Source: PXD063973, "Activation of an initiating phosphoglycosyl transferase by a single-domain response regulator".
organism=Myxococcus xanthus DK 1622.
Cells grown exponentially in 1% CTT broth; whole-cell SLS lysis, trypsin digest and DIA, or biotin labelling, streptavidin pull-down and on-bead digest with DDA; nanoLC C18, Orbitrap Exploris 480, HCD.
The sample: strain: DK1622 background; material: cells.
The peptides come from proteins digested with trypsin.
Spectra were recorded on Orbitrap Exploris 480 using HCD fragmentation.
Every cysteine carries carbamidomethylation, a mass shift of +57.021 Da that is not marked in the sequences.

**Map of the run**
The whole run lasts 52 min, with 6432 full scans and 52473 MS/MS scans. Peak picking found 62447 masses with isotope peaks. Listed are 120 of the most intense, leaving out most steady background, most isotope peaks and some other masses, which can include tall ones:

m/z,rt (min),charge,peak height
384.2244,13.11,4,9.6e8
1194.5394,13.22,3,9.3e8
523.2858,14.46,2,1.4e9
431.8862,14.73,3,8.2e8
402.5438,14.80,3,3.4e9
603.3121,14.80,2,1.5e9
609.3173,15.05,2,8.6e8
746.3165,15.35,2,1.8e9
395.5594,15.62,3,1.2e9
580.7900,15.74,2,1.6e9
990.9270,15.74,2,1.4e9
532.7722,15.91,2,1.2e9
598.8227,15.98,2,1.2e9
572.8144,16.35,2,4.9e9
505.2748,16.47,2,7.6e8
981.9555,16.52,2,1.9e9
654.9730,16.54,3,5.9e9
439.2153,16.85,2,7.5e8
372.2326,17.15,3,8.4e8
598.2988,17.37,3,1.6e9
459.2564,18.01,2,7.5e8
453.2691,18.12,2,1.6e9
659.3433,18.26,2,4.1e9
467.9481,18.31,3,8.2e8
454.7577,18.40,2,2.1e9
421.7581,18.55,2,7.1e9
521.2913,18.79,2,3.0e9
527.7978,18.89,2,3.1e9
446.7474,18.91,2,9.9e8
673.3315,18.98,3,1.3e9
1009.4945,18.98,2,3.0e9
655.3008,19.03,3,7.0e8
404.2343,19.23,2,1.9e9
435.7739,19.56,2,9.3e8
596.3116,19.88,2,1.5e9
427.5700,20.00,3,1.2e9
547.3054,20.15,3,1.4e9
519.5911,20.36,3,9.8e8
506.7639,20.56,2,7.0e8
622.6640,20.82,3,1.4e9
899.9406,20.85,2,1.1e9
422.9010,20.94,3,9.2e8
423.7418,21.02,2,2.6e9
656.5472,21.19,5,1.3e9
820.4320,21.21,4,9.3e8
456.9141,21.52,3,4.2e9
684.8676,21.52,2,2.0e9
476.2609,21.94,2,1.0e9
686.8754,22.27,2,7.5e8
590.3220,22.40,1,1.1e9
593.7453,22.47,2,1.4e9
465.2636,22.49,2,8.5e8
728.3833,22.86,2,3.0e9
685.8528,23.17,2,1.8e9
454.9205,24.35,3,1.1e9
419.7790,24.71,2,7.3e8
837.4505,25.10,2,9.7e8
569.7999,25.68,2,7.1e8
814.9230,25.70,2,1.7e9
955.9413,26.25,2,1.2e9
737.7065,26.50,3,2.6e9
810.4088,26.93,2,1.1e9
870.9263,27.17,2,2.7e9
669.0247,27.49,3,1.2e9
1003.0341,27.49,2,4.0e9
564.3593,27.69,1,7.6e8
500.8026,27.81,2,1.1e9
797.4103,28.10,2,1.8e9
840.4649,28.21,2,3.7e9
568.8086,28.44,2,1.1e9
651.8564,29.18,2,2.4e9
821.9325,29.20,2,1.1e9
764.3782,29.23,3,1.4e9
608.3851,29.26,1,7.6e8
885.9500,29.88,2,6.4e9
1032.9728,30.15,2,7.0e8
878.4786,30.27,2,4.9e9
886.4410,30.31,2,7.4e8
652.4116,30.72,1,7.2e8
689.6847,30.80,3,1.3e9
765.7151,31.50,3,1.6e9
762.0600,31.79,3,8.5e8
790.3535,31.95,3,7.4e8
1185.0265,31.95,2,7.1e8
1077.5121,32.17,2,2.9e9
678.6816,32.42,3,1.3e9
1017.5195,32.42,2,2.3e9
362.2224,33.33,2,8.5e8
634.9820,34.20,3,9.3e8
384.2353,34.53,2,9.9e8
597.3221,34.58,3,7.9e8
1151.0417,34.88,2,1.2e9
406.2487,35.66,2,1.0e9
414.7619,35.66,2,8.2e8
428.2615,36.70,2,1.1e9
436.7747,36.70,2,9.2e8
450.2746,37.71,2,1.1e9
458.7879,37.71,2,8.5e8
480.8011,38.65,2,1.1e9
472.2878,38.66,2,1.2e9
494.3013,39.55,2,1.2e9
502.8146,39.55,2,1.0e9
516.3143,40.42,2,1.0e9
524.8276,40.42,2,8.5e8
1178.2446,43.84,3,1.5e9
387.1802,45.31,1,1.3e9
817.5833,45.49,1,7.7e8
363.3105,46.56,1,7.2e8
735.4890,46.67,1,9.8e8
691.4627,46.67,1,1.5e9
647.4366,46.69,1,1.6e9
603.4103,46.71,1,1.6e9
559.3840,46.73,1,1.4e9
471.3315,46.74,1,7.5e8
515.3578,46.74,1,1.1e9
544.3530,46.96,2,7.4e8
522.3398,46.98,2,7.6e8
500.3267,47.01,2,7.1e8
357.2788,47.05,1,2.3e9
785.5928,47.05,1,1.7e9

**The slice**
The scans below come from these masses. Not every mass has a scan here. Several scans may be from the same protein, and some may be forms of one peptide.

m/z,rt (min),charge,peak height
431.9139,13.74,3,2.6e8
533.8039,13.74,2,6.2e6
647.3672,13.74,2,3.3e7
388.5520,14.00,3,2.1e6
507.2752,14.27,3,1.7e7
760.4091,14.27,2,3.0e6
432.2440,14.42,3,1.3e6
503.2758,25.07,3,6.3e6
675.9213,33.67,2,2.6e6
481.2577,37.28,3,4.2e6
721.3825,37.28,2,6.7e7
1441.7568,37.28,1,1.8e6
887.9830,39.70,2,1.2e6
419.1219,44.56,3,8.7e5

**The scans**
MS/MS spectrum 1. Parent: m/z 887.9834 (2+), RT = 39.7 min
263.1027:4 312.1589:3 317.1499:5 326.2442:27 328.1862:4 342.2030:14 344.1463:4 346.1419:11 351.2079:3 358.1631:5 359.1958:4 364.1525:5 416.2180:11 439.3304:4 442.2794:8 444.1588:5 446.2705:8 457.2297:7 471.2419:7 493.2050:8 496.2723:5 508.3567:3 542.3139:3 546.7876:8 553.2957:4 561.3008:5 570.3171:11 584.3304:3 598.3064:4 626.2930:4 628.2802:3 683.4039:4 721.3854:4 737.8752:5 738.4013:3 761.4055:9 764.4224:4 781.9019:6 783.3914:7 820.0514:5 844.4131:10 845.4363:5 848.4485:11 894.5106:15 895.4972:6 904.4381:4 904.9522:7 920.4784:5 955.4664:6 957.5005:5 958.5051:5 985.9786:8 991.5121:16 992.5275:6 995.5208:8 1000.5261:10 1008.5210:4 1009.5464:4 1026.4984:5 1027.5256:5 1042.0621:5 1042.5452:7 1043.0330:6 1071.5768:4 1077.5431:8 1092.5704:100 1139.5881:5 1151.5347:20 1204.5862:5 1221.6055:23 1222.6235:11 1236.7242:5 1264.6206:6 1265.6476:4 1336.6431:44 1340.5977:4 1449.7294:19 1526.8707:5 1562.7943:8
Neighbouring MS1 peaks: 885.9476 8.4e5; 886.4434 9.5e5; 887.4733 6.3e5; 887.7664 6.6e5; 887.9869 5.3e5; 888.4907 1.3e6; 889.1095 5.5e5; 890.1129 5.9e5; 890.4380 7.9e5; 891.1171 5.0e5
Rank 1: VLLLDEPFSSLDSALR
Estimated confidence: 99%
Close rivals: -
Source protein: Iron ABC transporter, ATP-binding protein (MXAN_0772, Q1DE85)
Peak labels:
  446.2705 y(4)
  561.3008 y(5)
  761.4055 y(7)
  848.4485 y(8)
  995.5208 y(9)
  1092.5704 y(10)
  546.7876 y(10) 2+
  1221.6055 y(11)
  1336.6431 y(12)
  1449.7294 y(13)
  1562.7943 y(14)
  781.9019 y(14) 2+
  326.2442 b(3)
  439.3304 b(4)
  683.4039 b(6)
  416.2180 y(8)-NH3 2+
  1204.5862 y(11)-NH3
  342.2030 int. LLD
  358.1631 int. LDE
  471.2419 int. LLDE

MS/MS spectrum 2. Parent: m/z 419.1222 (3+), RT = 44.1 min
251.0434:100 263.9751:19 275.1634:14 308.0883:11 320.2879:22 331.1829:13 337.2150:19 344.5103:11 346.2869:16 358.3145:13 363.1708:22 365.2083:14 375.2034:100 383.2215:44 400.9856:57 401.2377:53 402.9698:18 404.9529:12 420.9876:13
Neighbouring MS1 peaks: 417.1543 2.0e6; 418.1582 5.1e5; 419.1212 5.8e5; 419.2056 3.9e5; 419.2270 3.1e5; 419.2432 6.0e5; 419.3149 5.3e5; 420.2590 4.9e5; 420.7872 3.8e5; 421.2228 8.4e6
Rank 1: no peptide assigned

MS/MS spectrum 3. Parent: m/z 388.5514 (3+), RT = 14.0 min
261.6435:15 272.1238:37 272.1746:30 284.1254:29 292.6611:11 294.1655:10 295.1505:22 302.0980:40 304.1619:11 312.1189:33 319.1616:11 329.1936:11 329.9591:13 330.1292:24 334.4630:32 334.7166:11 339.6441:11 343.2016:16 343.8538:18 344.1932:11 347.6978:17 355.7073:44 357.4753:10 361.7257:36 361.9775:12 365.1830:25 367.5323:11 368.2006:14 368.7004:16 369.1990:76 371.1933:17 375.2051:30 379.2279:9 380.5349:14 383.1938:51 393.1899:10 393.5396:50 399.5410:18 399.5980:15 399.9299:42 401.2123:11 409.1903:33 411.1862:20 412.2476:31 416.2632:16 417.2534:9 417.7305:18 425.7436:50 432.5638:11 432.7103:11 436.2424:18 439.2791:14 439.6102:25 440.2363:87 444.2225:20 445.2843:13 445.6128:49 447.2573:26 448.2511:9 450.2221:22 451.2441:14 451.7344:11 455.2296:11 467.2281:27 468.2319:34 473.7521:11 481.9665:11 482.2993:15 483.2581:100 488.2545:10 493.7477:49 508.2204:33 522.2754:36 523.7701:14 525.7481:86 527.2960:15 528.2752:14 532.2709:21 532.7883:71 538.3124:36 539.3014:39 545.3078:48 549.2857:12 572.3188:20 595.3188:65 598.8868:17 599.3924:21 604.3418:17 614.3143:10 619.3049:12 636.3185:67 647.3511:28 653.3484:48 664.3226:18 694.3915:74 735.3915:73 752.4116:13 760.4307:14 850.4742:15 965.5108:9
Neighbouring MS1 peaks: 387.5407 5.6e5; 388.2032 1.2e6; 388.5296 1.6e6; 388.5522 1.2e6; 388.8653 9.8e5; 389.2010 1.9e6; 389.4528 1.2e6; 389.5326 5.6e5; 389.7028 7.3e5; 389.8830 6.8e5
Rank 1: VVDGVVKYER
Estimated confidence: 99%
Close rivals: -
Source protein: Large ribosomal subunit protein bL27 (rpmA, Q1DC96)
Peak labels:
  304.1619 y(2)
  467.2281 y(3)
  595.3188 y(4)
  694.3915 y(5)
  347.6978 y(5) 2+
  850.4742 y(7)
  425.7436 y(7) 2+
  965.5108 y(8)
  483.2581 y(8) 2+
  532.7883 y(9) 2+
  371.1933 b(4)

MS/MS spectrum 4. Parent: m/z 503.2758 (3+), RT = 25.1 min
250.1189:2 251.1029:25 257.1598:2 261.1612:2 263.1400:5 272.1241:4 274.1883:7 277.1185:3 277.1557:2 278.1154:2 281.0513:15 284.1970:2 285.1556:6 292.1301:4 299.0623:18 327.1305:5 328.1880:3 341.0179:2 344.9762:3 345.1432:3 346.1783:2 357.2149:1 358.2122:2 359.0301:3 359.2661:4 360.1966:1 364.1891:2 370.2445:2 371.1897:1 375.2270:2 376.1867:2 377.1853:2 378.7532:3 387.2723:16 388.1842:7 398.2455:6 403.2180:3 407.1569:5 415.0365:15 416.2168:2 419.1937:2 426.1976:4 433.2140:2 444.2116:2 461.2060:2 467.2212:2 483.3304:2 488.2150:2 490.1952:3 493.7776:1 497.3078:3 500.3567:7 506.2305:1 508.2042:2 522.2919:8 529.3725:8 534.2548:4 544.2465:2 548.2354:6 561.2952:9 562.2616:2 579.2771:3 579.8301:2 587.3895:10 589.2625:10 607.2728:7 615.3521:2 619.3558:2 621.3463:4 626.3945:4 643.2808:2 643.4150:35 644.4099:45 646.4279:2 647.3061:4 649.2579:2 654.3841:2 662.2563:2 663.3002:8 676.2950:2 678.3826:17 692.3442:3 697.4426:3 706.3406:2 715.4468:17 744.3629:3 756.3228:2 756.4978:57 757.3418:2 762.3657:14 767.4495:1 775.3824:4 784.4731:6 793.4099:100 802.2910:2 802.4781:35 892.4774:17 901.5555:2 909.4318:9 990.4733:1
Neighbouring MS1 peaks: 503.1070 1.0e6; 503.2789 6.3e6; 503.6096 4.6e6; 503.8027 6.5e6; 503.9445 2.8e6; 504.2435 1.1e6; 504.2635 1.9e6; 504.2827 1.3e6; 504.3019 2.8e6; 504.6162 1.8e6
Rank 1: VYGGETVSAGSILVR
Estimated confidence: 99%
Close rivals: -
Source protein: Large ribosomal subunit protein bL27 (rpmA, Q1DC96)
Peak labels:
  274.1883 y(2)
  387.2723 y(3)
  500.3567 y(4)
  587.3895 y(5)
  644.4099 y(6)
  715.4468 y(7)
  802.4781 y(8)
  901.5555 y(9)
  263.1400 b(2)
  377.1853 b(4)
  506.2305 b(5)
  607.2728 b(6)
  706.3406 b(7)
  257.1598 y(2)-NH3
  370.2445 y(3)-NH3
  483.3304 y(4)-NH3
  626.3945 y(6)-H2O
  697.4426 y(7)-H2O
  784.4731 y(8)-H2O
  488.2150 b(5)-H2O
  589.2625 b(6)-H2O
  579.2771 a(6)
  278.1154 int. YGG
  345.1432 int. GGET
  407.1569 int. YGGE
Probably co-isolated: LVDGVFEVK (2+), giving b(3) 328.1880, y(3) 375.2270, y(4) 522.2919, y(6) 678.3826, y(7) 793.4099, y(8) 892.4774

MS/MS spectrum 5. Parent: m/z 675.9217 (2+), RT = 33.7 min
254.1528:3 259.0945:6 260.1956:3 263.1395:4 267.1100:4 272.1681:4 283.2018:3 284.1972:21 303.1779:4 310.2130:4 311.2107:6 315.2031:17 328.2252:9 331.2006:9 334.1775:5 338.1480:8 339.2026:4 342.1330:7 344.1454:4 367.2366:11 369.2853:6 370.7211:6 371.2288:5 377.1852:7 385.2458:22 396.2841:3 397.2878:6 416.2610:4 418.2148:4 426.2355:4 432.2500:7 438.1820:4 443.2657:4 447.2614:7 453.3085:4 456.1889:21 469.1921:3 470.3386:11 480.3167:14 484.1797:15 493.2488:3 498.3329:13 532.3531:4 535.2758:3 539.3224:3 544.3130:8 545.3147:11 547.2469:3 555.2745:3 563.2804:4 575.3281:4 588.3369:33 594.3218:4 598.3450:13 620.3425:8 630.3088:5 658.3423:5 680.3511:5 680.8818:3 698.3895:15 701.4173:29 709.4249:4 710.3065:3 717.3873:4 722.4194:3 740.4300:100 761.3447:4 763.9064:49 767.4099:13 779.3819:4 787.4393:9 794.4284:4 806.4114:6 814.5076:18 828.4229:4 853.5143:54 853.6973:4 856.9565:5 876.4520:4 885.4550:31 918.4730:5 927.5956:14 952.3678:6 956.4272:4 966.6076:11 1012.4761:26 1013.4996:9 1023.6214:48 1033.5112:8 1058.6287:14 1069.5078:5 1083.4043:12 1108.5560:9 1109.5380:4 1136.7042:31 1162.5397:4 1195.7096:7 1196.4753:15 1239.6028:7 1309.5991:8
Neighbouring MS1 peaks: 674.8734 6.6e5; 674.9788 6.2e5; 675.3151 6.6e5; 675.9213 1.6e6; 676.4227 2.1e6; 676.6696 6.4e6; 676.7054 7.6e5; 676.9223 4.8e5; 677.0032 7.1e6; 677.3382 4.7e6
Rank 1: TLLGILPVTGAPAK
Estimated confidence: 99%
Close rivals: -
Source protein: Iron ABC transporter, ATP-binding protein (MXAN_0772, Q1DE85)
Peak labels:
  315.2031 y(3)
  443.2657 y(5)
  544.3130 y(6)
  740.4300 y(8)
  370.7211 y(8) 2+
  853.5143 y(9)
  966.6076 y(10)
  1023.6214 y(11)
  1136.7042 y(12)
  328.2252 b(3)
  385.2458 b(4)
  498.3329 b(5)
  426.2355 y(5)-NH3
  722.4194 y(8)-H2O
  310.2130 b(3)-H2O
  367.2366 b(4)-H2O
  480.3167 b(5)-H2O
  470.3386 a(5)
  284.1972 int. LLG

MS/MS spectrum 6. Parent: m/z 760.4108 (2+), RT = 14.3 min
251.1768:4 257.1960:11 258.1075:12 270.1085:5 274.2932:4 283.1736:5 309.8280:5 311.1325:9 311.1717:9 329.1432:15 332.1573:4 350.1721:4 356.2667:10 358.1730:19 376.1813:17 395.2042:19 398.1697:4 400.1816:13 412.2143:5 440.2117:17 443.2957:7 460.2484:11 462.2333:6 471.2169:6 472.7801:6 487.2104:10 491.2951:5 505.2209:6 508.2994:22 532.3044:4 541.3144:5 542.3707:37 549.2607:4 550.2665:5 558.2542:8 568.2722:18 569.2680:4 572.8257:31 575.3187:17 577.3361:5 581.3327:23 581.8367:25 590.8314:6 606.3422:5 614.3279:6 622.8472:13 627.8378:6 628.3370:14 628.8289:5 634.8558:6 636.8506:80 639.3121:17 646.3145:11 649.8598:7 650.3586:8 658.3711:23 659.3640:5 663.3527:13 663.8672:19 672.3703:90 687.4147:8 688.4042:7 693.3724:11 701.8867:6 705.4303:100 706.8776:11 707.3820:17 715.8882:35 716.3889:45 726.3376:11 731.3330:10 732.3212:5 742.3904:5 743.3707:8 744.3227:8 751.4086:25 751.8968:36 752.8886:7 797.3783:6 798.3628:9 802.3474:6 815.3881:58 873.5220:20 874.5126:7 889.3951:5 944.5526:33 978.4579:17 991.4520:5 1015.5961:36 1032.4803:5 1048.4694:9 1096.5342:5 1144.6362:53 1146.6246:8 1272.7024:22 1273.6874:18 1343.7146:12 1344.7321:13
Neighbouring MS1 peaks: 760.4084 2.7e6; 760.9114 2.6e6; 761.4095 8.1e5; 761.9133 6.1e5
Rank 1: KKVSVYPAAAEQASA
Estimated confidence: 99%
Close rivals: -
Source protein: Large ribosomal subunit protein bL27 (rpmA, Q1DC96)
Peak labels:
  376.1813 y(4)
  505.2209 y(5)
  815.3881 y(9)
  978.4579 y(10)
  257.1960 b(2)
  356.2667 b(3)
  443.2957 b(4)
  542.3707 b(5)
  705.4303 b(6)
  873.5220 b(8)
  944.5526 b(9)
  472.7801 b(9) 2+
  1015.5961 b(10)
  508.2994 b(10) 2+
  1144.6362 b(11)
  572.8257 b(11) 2+
  1272.7024 b(12)
  636.8506 b(12) 2+
  1343.7146 b(13)
  672.3703 b(13) 2+
  715.8882 b(14) 2+
  358.1730 y(4)-H2O
  487.2104 y(5)-H2O
  558.2542 y(6)-H2O
  797.3783 y(9)-H2O
  798.3628 y(9)-NH3
  687.4147 b(6)-H2O
  688.4042 b(6)-NH3
  627.8378 b(12)-H2O 2+
  628.3370 b(12)-NH3 2+
  663.3527 b(13)-H2O 2+
  663.8672 b(13)-NH3 2+
  706.8776 b(14)-H2O 2+
  707.3820 b(14)-NH3 2+
  751.4086 p-H2O 2+
  751.8968 p-NH3 2+
  258.1075 int. EQ
  311.1325 int. AEQ-H2O
  311.1717 int. PAAA
  329.1432 int. AEQ
  350.1721 int. SVY
  400.1816 int. AAEQ
  440.2117 int. PAAAE
  568.2722 int. PAAAEQ
  716.3889 b(14) 2+ M+1

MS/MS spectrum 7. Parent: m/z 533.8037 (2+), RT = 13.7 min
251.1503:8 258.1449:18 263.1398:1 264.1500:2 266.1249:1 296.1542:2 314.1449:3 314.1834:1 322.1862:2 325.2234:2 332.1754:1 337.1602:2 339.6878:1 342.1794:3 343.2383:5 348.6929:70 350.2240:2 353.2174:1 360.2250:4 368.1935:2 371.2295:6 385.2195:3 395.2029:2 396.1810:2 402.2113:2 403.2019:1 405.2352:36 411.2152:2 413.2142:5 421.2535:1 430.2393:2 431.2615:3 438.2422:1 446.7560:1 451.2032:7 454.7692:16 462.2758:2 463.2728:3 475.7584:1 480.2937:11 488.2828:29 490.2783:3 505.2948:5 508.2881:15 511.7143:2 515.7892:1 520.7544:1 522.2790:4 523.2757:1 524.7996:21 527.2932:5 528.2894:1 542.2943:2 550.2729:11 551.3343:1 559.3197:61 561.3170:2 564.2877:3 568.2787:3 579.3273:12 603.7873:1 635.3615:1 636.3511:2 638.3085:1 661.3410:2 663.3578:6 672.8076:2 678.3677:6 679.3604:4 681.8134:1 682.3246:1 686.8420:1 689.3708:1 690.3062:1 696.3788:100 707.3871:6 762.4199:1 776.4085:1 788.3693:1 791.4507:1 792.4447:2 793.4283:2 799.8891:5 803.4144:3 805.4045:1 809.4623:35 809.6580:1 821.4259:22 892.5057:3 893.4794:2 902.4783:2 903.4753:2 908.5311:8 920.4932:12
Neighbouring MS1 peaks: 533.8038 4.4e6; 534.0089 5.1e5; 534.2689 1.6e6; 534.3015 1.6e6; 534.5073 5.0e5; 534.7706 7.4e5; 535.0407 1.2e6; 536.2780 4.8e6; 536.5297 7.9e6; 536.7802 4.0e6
Rank 1: GTVIHAGANVK
Estimated confidence: 99%
Close rivals: -
Source protein: Large ribosomal subunit protein bL27 (rpmA, Q1DC96)
Peak labels:
  360.2250 y(3)
  431.2615 y(4)
  488.2828 y(5)
  559.3197 y(6)
  696.3788 y(7)
  348.6929 y(7) 2+
  809.4623 y(8)
  405.2352 y(8) 2+
  908.5311 y(9)
  454.7692 y(9) 2+
  505.2948 y(10) 2+
  258.1449 b(3)
  371.2295 b(4)
  508.2881 b(5)
  579.3273 b(6)
  636.3511 b(7)
  707.3871 b(8)
  821.4259 b(9)
  411.2152 b(9) 2+
  920.4932 b(10)
  542.2943 y(6)-NH3
  353.2174 b(4)-H2O
  490.2783 b(5)-H2O
  561.3170 b(6)-H2O
  689.3708 b(8)-H2O
  803.4144 b(9)-H2O
  402.2113 b(9)-H2O 2+
  902.4783 b(10)-H2O
  903.4753 b(10)-NH3
  480.2937 a(5)
  551.3343 a(6)
  793.4283 a(9)
  892.5057 a(10)
  524.7996 p-H2O 2+
  251.1503 int. IH
  266.1249 int. HAG
  314.1449 int. AGAN
  322.1862 int. IHA
  337.1602 int. HAGA
  342.1794 int. GANV
  421.2535 int. VIHA

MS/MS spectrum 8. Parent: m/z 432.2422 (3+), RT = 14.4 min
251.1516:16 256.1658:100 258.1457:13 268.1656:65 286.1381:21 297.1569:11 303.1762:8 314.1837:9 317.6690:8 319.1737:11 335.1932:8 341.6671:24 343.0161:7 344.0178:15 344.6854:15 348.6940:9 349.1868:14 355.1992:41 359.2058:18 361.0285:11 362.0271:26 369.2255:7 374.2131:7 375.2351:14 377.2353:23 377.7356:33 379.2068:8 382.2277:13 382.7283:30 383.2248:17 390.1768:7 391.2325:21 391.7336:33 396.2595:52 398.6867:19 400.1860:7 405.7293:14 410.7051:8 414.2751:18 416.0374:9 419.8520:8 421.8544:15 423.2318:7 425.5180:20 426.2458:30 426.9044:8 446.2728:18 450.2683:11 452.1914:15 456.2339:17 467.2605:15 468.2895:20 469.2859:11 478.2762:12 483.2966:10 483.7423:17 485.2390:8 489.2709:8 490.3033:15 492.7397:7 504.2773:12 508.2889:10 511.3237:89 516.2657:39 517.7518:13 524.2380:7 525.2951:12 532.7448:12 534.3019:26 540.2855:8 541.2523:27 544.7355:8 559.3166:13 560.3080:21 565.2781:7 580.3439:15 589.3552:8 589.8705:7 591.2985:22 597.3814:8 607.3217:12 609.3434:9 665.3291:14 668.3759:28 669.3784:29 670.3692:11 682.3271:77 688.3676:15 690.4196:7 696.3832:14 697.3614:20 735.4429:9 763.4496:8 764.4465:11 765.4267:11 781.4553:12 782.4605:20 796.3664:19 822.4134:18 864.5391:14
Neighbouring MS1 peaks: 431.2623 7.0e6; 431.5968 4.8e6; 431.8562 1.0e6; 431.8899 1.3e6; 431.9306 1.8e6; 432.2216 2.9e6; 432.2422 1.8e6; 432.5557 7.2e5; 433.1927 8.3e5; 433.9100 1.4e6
Rank 1: QVGTVIHAGAN(+0.98)VK
Estimated confidence: 35%
Close rivals: something unlisted (65%)
Source protein: Large ribosomal subunit protein bL27 (rpmA, Q1DC96), if the peptide is right
Peak labels:
  489.2709 y(5)
  560.3080 y(6)
  697.3614 y(7)
  349.1868 y(7) 2+
  405.7293 y(8) 2+
  534.3019 y(11) 2+
  525.2951 y(11)-H2O 2+
  467.2605 b(5)-H2O
  580.3439 b(6)-H2O
  359.2058 b(7)-H2O 2+
  516.2657 b(11)-H2O 2+
  426.2458 p-H2O 3+

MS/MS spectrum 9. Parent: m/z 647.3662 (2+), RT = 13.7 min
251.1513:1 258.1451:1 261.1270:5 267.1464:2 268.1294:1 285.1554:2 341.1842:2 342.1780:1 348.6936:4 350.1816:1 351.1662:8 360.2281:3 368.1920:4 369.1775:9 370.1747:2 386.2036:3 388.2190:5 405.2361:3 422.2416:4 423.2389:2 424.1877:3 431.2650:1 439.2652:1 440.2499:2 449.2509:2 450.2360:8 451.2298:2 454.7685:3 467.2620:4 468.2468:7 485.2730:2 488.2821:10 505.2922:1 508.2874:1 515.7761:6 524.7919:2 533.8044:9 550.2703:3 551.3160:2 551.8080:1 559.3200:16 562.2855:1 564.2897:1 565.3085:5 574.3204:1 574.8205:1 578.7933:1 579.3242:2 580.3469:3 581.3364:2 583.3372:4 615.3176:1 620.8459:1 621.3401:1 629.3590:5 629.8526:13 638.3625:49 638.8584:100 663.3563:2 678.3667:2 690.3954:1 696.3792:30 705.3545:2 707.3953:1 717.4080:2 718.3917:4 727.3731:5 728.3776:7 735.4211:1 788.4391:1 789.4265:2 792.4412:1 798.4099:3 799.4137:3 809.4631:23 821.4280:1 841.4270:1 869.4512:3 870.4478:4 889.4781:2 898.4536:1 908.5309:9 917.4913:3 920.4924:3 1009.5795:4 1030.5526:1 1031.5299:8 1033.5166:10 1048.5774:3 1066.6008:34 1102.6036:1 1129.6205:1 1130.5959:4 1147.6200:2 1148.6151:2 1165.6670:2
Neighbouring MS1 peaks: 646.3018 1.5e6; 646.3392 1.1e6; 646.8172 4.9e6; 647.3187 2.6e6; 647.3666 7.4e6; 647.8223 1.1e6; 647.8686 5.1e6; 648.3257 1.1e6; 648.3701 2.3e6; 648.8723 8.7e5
Compared with scan 7, this peptide measures about 227.12 Da heavier. The two peak together, so the shorter may have broken off the longer in the ion source. Shared peaks include that scan's y(6), y(7), y(7) 2+, y(8), y(8) 2+, y(9), y(9) 2+ and y(10) 2+. Moved by the same mass: that scan's b(3) to 485.2730 (b(5) here), b(5) to 735.4211 (b(7) here), b(10) to 1147.6200 (b(12) here).
Rank 1: QVGTVIHAGANVK
Estimated confidence: 99%
Close rivals: -
Source protein: Large ribosomal subunit protein bL27 (rpmA, Q1DC96)
Peak labels:
  360.2281 y(3)
  431.2650 y(4)
  488.2821 y(5)
  559.3200 y(6)
  696.3792 y(7)
  348.6936 y(7) 2+
  809.4631 y(8)
  405.2361 y(8) 2+
  908.5309 y(9)
  454.7685 y(9) 2+
  1009.5795 y(10)
  505.2922 y(10) 2+
  1066.6008 y(11)
  533.8044 y(11) 2+
  1165.6670 y(12)
  583.3372 y(12) 2+
  285.1554 b(3)
  386.2036 b(4)
  485.2730 b(5)
  735.4211 b(7)
  1147.6200 b(12)
  574.3204 b(12) 2+
  792.4412 y(8)-NH3
  1048.5774 y(11)-H2O
  524.7919 y(11)-H2O 2+
  574.8205 y(12)-NH3 2+
  267.1464 b(3)-H2O
  268.1294 b(3)-NH3
  368.1920 b(4)-H2O
  369.1775 b(4)-NH3
  467.2620 b(5)-H2O
  468.2468 b(5)-NH3
  580.3469 b(6)-H2O
  581.3364 b(6)-NH3
  717.4080 b(7)-H2O
  718.3917 b(7)-NH3
  788.4391 b(8)-H2O
  789.4265 b(8)-NH3
  423.2389 b(9)-H2O 2+
  917.4913 b(10)-NH3
  1030.5526 b(11)-H2O
  1031.5299 b(11)-NH3
  515.7761 b(11)-H2O 2+
  1129.6205 b(12)-H2O
  1130.5959 b(12)-NH3
  565.3085 b(12)-H2O 2+
  638.3625 p-H2O 2+
  638.8584 p-NH3 2+
  251.1513 int. IH
  258.1451 int. VGT
  342.1780 int. GANV
  1148.6151 b(12) M+1
Probably co-isolated: M(+15.99)IYAAPNQPGSK (2+), giving b(2) 261.1270, y(4) 388.2190, b(3) 424.1877, y(7) 727.3731, y(8) 798.4099, y(9) 869.4512

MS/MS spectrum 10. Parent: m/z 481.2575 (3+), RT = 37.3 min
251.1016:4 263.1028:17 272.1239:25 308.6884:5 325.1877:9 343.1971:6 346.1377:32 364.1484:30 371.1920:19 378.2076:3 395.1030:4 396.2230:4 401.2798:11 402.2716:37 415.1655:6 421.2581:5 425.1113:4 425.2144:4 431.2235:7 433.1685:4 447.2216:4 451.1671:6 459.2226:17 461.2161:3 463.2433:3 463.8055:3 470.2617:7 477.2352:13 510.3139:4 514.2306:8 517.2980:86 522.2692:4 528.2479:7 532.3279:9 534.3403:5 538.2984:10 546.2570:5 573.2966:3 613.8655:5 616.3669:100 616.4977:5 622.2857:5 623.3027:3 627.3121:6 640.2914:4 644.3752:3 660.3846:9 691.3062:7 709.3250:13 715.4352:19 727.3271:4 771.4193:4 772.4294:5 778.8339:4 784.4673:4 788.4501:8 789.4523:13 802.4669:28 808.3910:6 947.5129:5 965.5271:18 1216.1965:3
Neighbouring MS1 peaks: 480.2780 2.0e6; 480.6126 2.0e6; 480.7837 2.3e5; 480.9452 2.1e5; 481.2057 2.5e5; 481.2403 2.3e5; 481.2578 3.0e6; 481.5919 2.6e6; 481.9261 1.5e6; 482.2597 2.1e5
Rank 1: DFTLYSVVDGVVK
Estimated confidence: 99%
Close rivals: -
Source protein: Large ribosomal subunit protein bL27 (rpmA, Q1DC96)
Peak labels:
  402.2716 y(4)
  517.2980 y(5)
  616.3669 y(6)
  308.6884 y(6) 2+
  715.4352 y(7)
  802.4669 y(8)
  965.5271 y(9)
  263.1028 b(2)
  364.1484 b(3)
  477.2352 b(4)
  640.2914 b(5)
  727.3271 b(6)
  947.5129 y(9)-H2O
  346.1377 b(3)-H2O
  459.2226 b(4)-H2O
  622.2857 b(5)-H2O
  709.3250 b(6)-H2O
  808.3910 b(7)-H2O
  251.1016 int. YS
  272.1239 int. VDG
  371.1920 int. VVDG
Probably co-isolated: AAAPNLLQQMLLR (3+), giving b(5) 425.2144, y(4) 532.3279, b(6) 538.2984, y(5) 660.3846, y(6) 788.4501

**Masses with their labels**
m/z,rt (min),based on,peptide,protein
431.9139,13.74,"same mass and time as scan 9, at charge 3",QVGTVIHAGANVK,rpmA
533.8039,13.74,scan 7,GTVIHAGANVK,rpmA
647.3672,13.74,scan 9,QVGTVIHAGANVK,rpmA
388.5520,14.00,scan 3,VVDGVVKYER,rpmA
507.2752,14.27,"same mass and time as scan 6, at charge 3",KKVSVYPAAAEQASA,rpmA
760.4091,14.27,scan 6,KKVSVYPAAAEQASA,rpmA
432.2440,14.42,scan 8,QVGTVIHAGAN(+0.98)VK (only a guess),"rpmA, if the peptide is right"
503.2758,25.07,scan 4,VYGGETVSAGSILVR,rpmA
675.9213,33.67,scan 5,TLLGILPVTGAPAK,"Iron ABC transporter, ATP-binding protein (Q1DE85)"
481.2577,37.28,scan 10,DFTLYSVVDGVVK,rpmA
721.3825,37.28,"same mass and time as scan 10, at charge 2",DFTLYSVVDGVVK,rpmA
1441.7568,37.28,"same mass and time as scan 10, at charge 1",DFTLYSVVDGVVK,rpmA
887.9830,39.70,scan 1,VLLLDEPFSSLDSALR,"Iron ABC transporter, ATP-binding protein (Q1DE85)"
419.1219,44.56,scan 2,unassigned,-

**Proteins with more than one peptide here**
- Scans 1 and 5: 2 peptides of Iron ABC transporter, ATP-binding protein (MXAN_0772, Q1DE85). These scans cover residues 158-173 and 255-268 of its 352 residues.
- Scans 3, 4, 6, 7, 9 and 10: 6 peptides of Large ribosomal subunit protein bL27 (rpmA, Q1DC96). These scans cover residues 25-52, 56-71 and 77-91 of its 91 residues. Scan 8 may belong here too.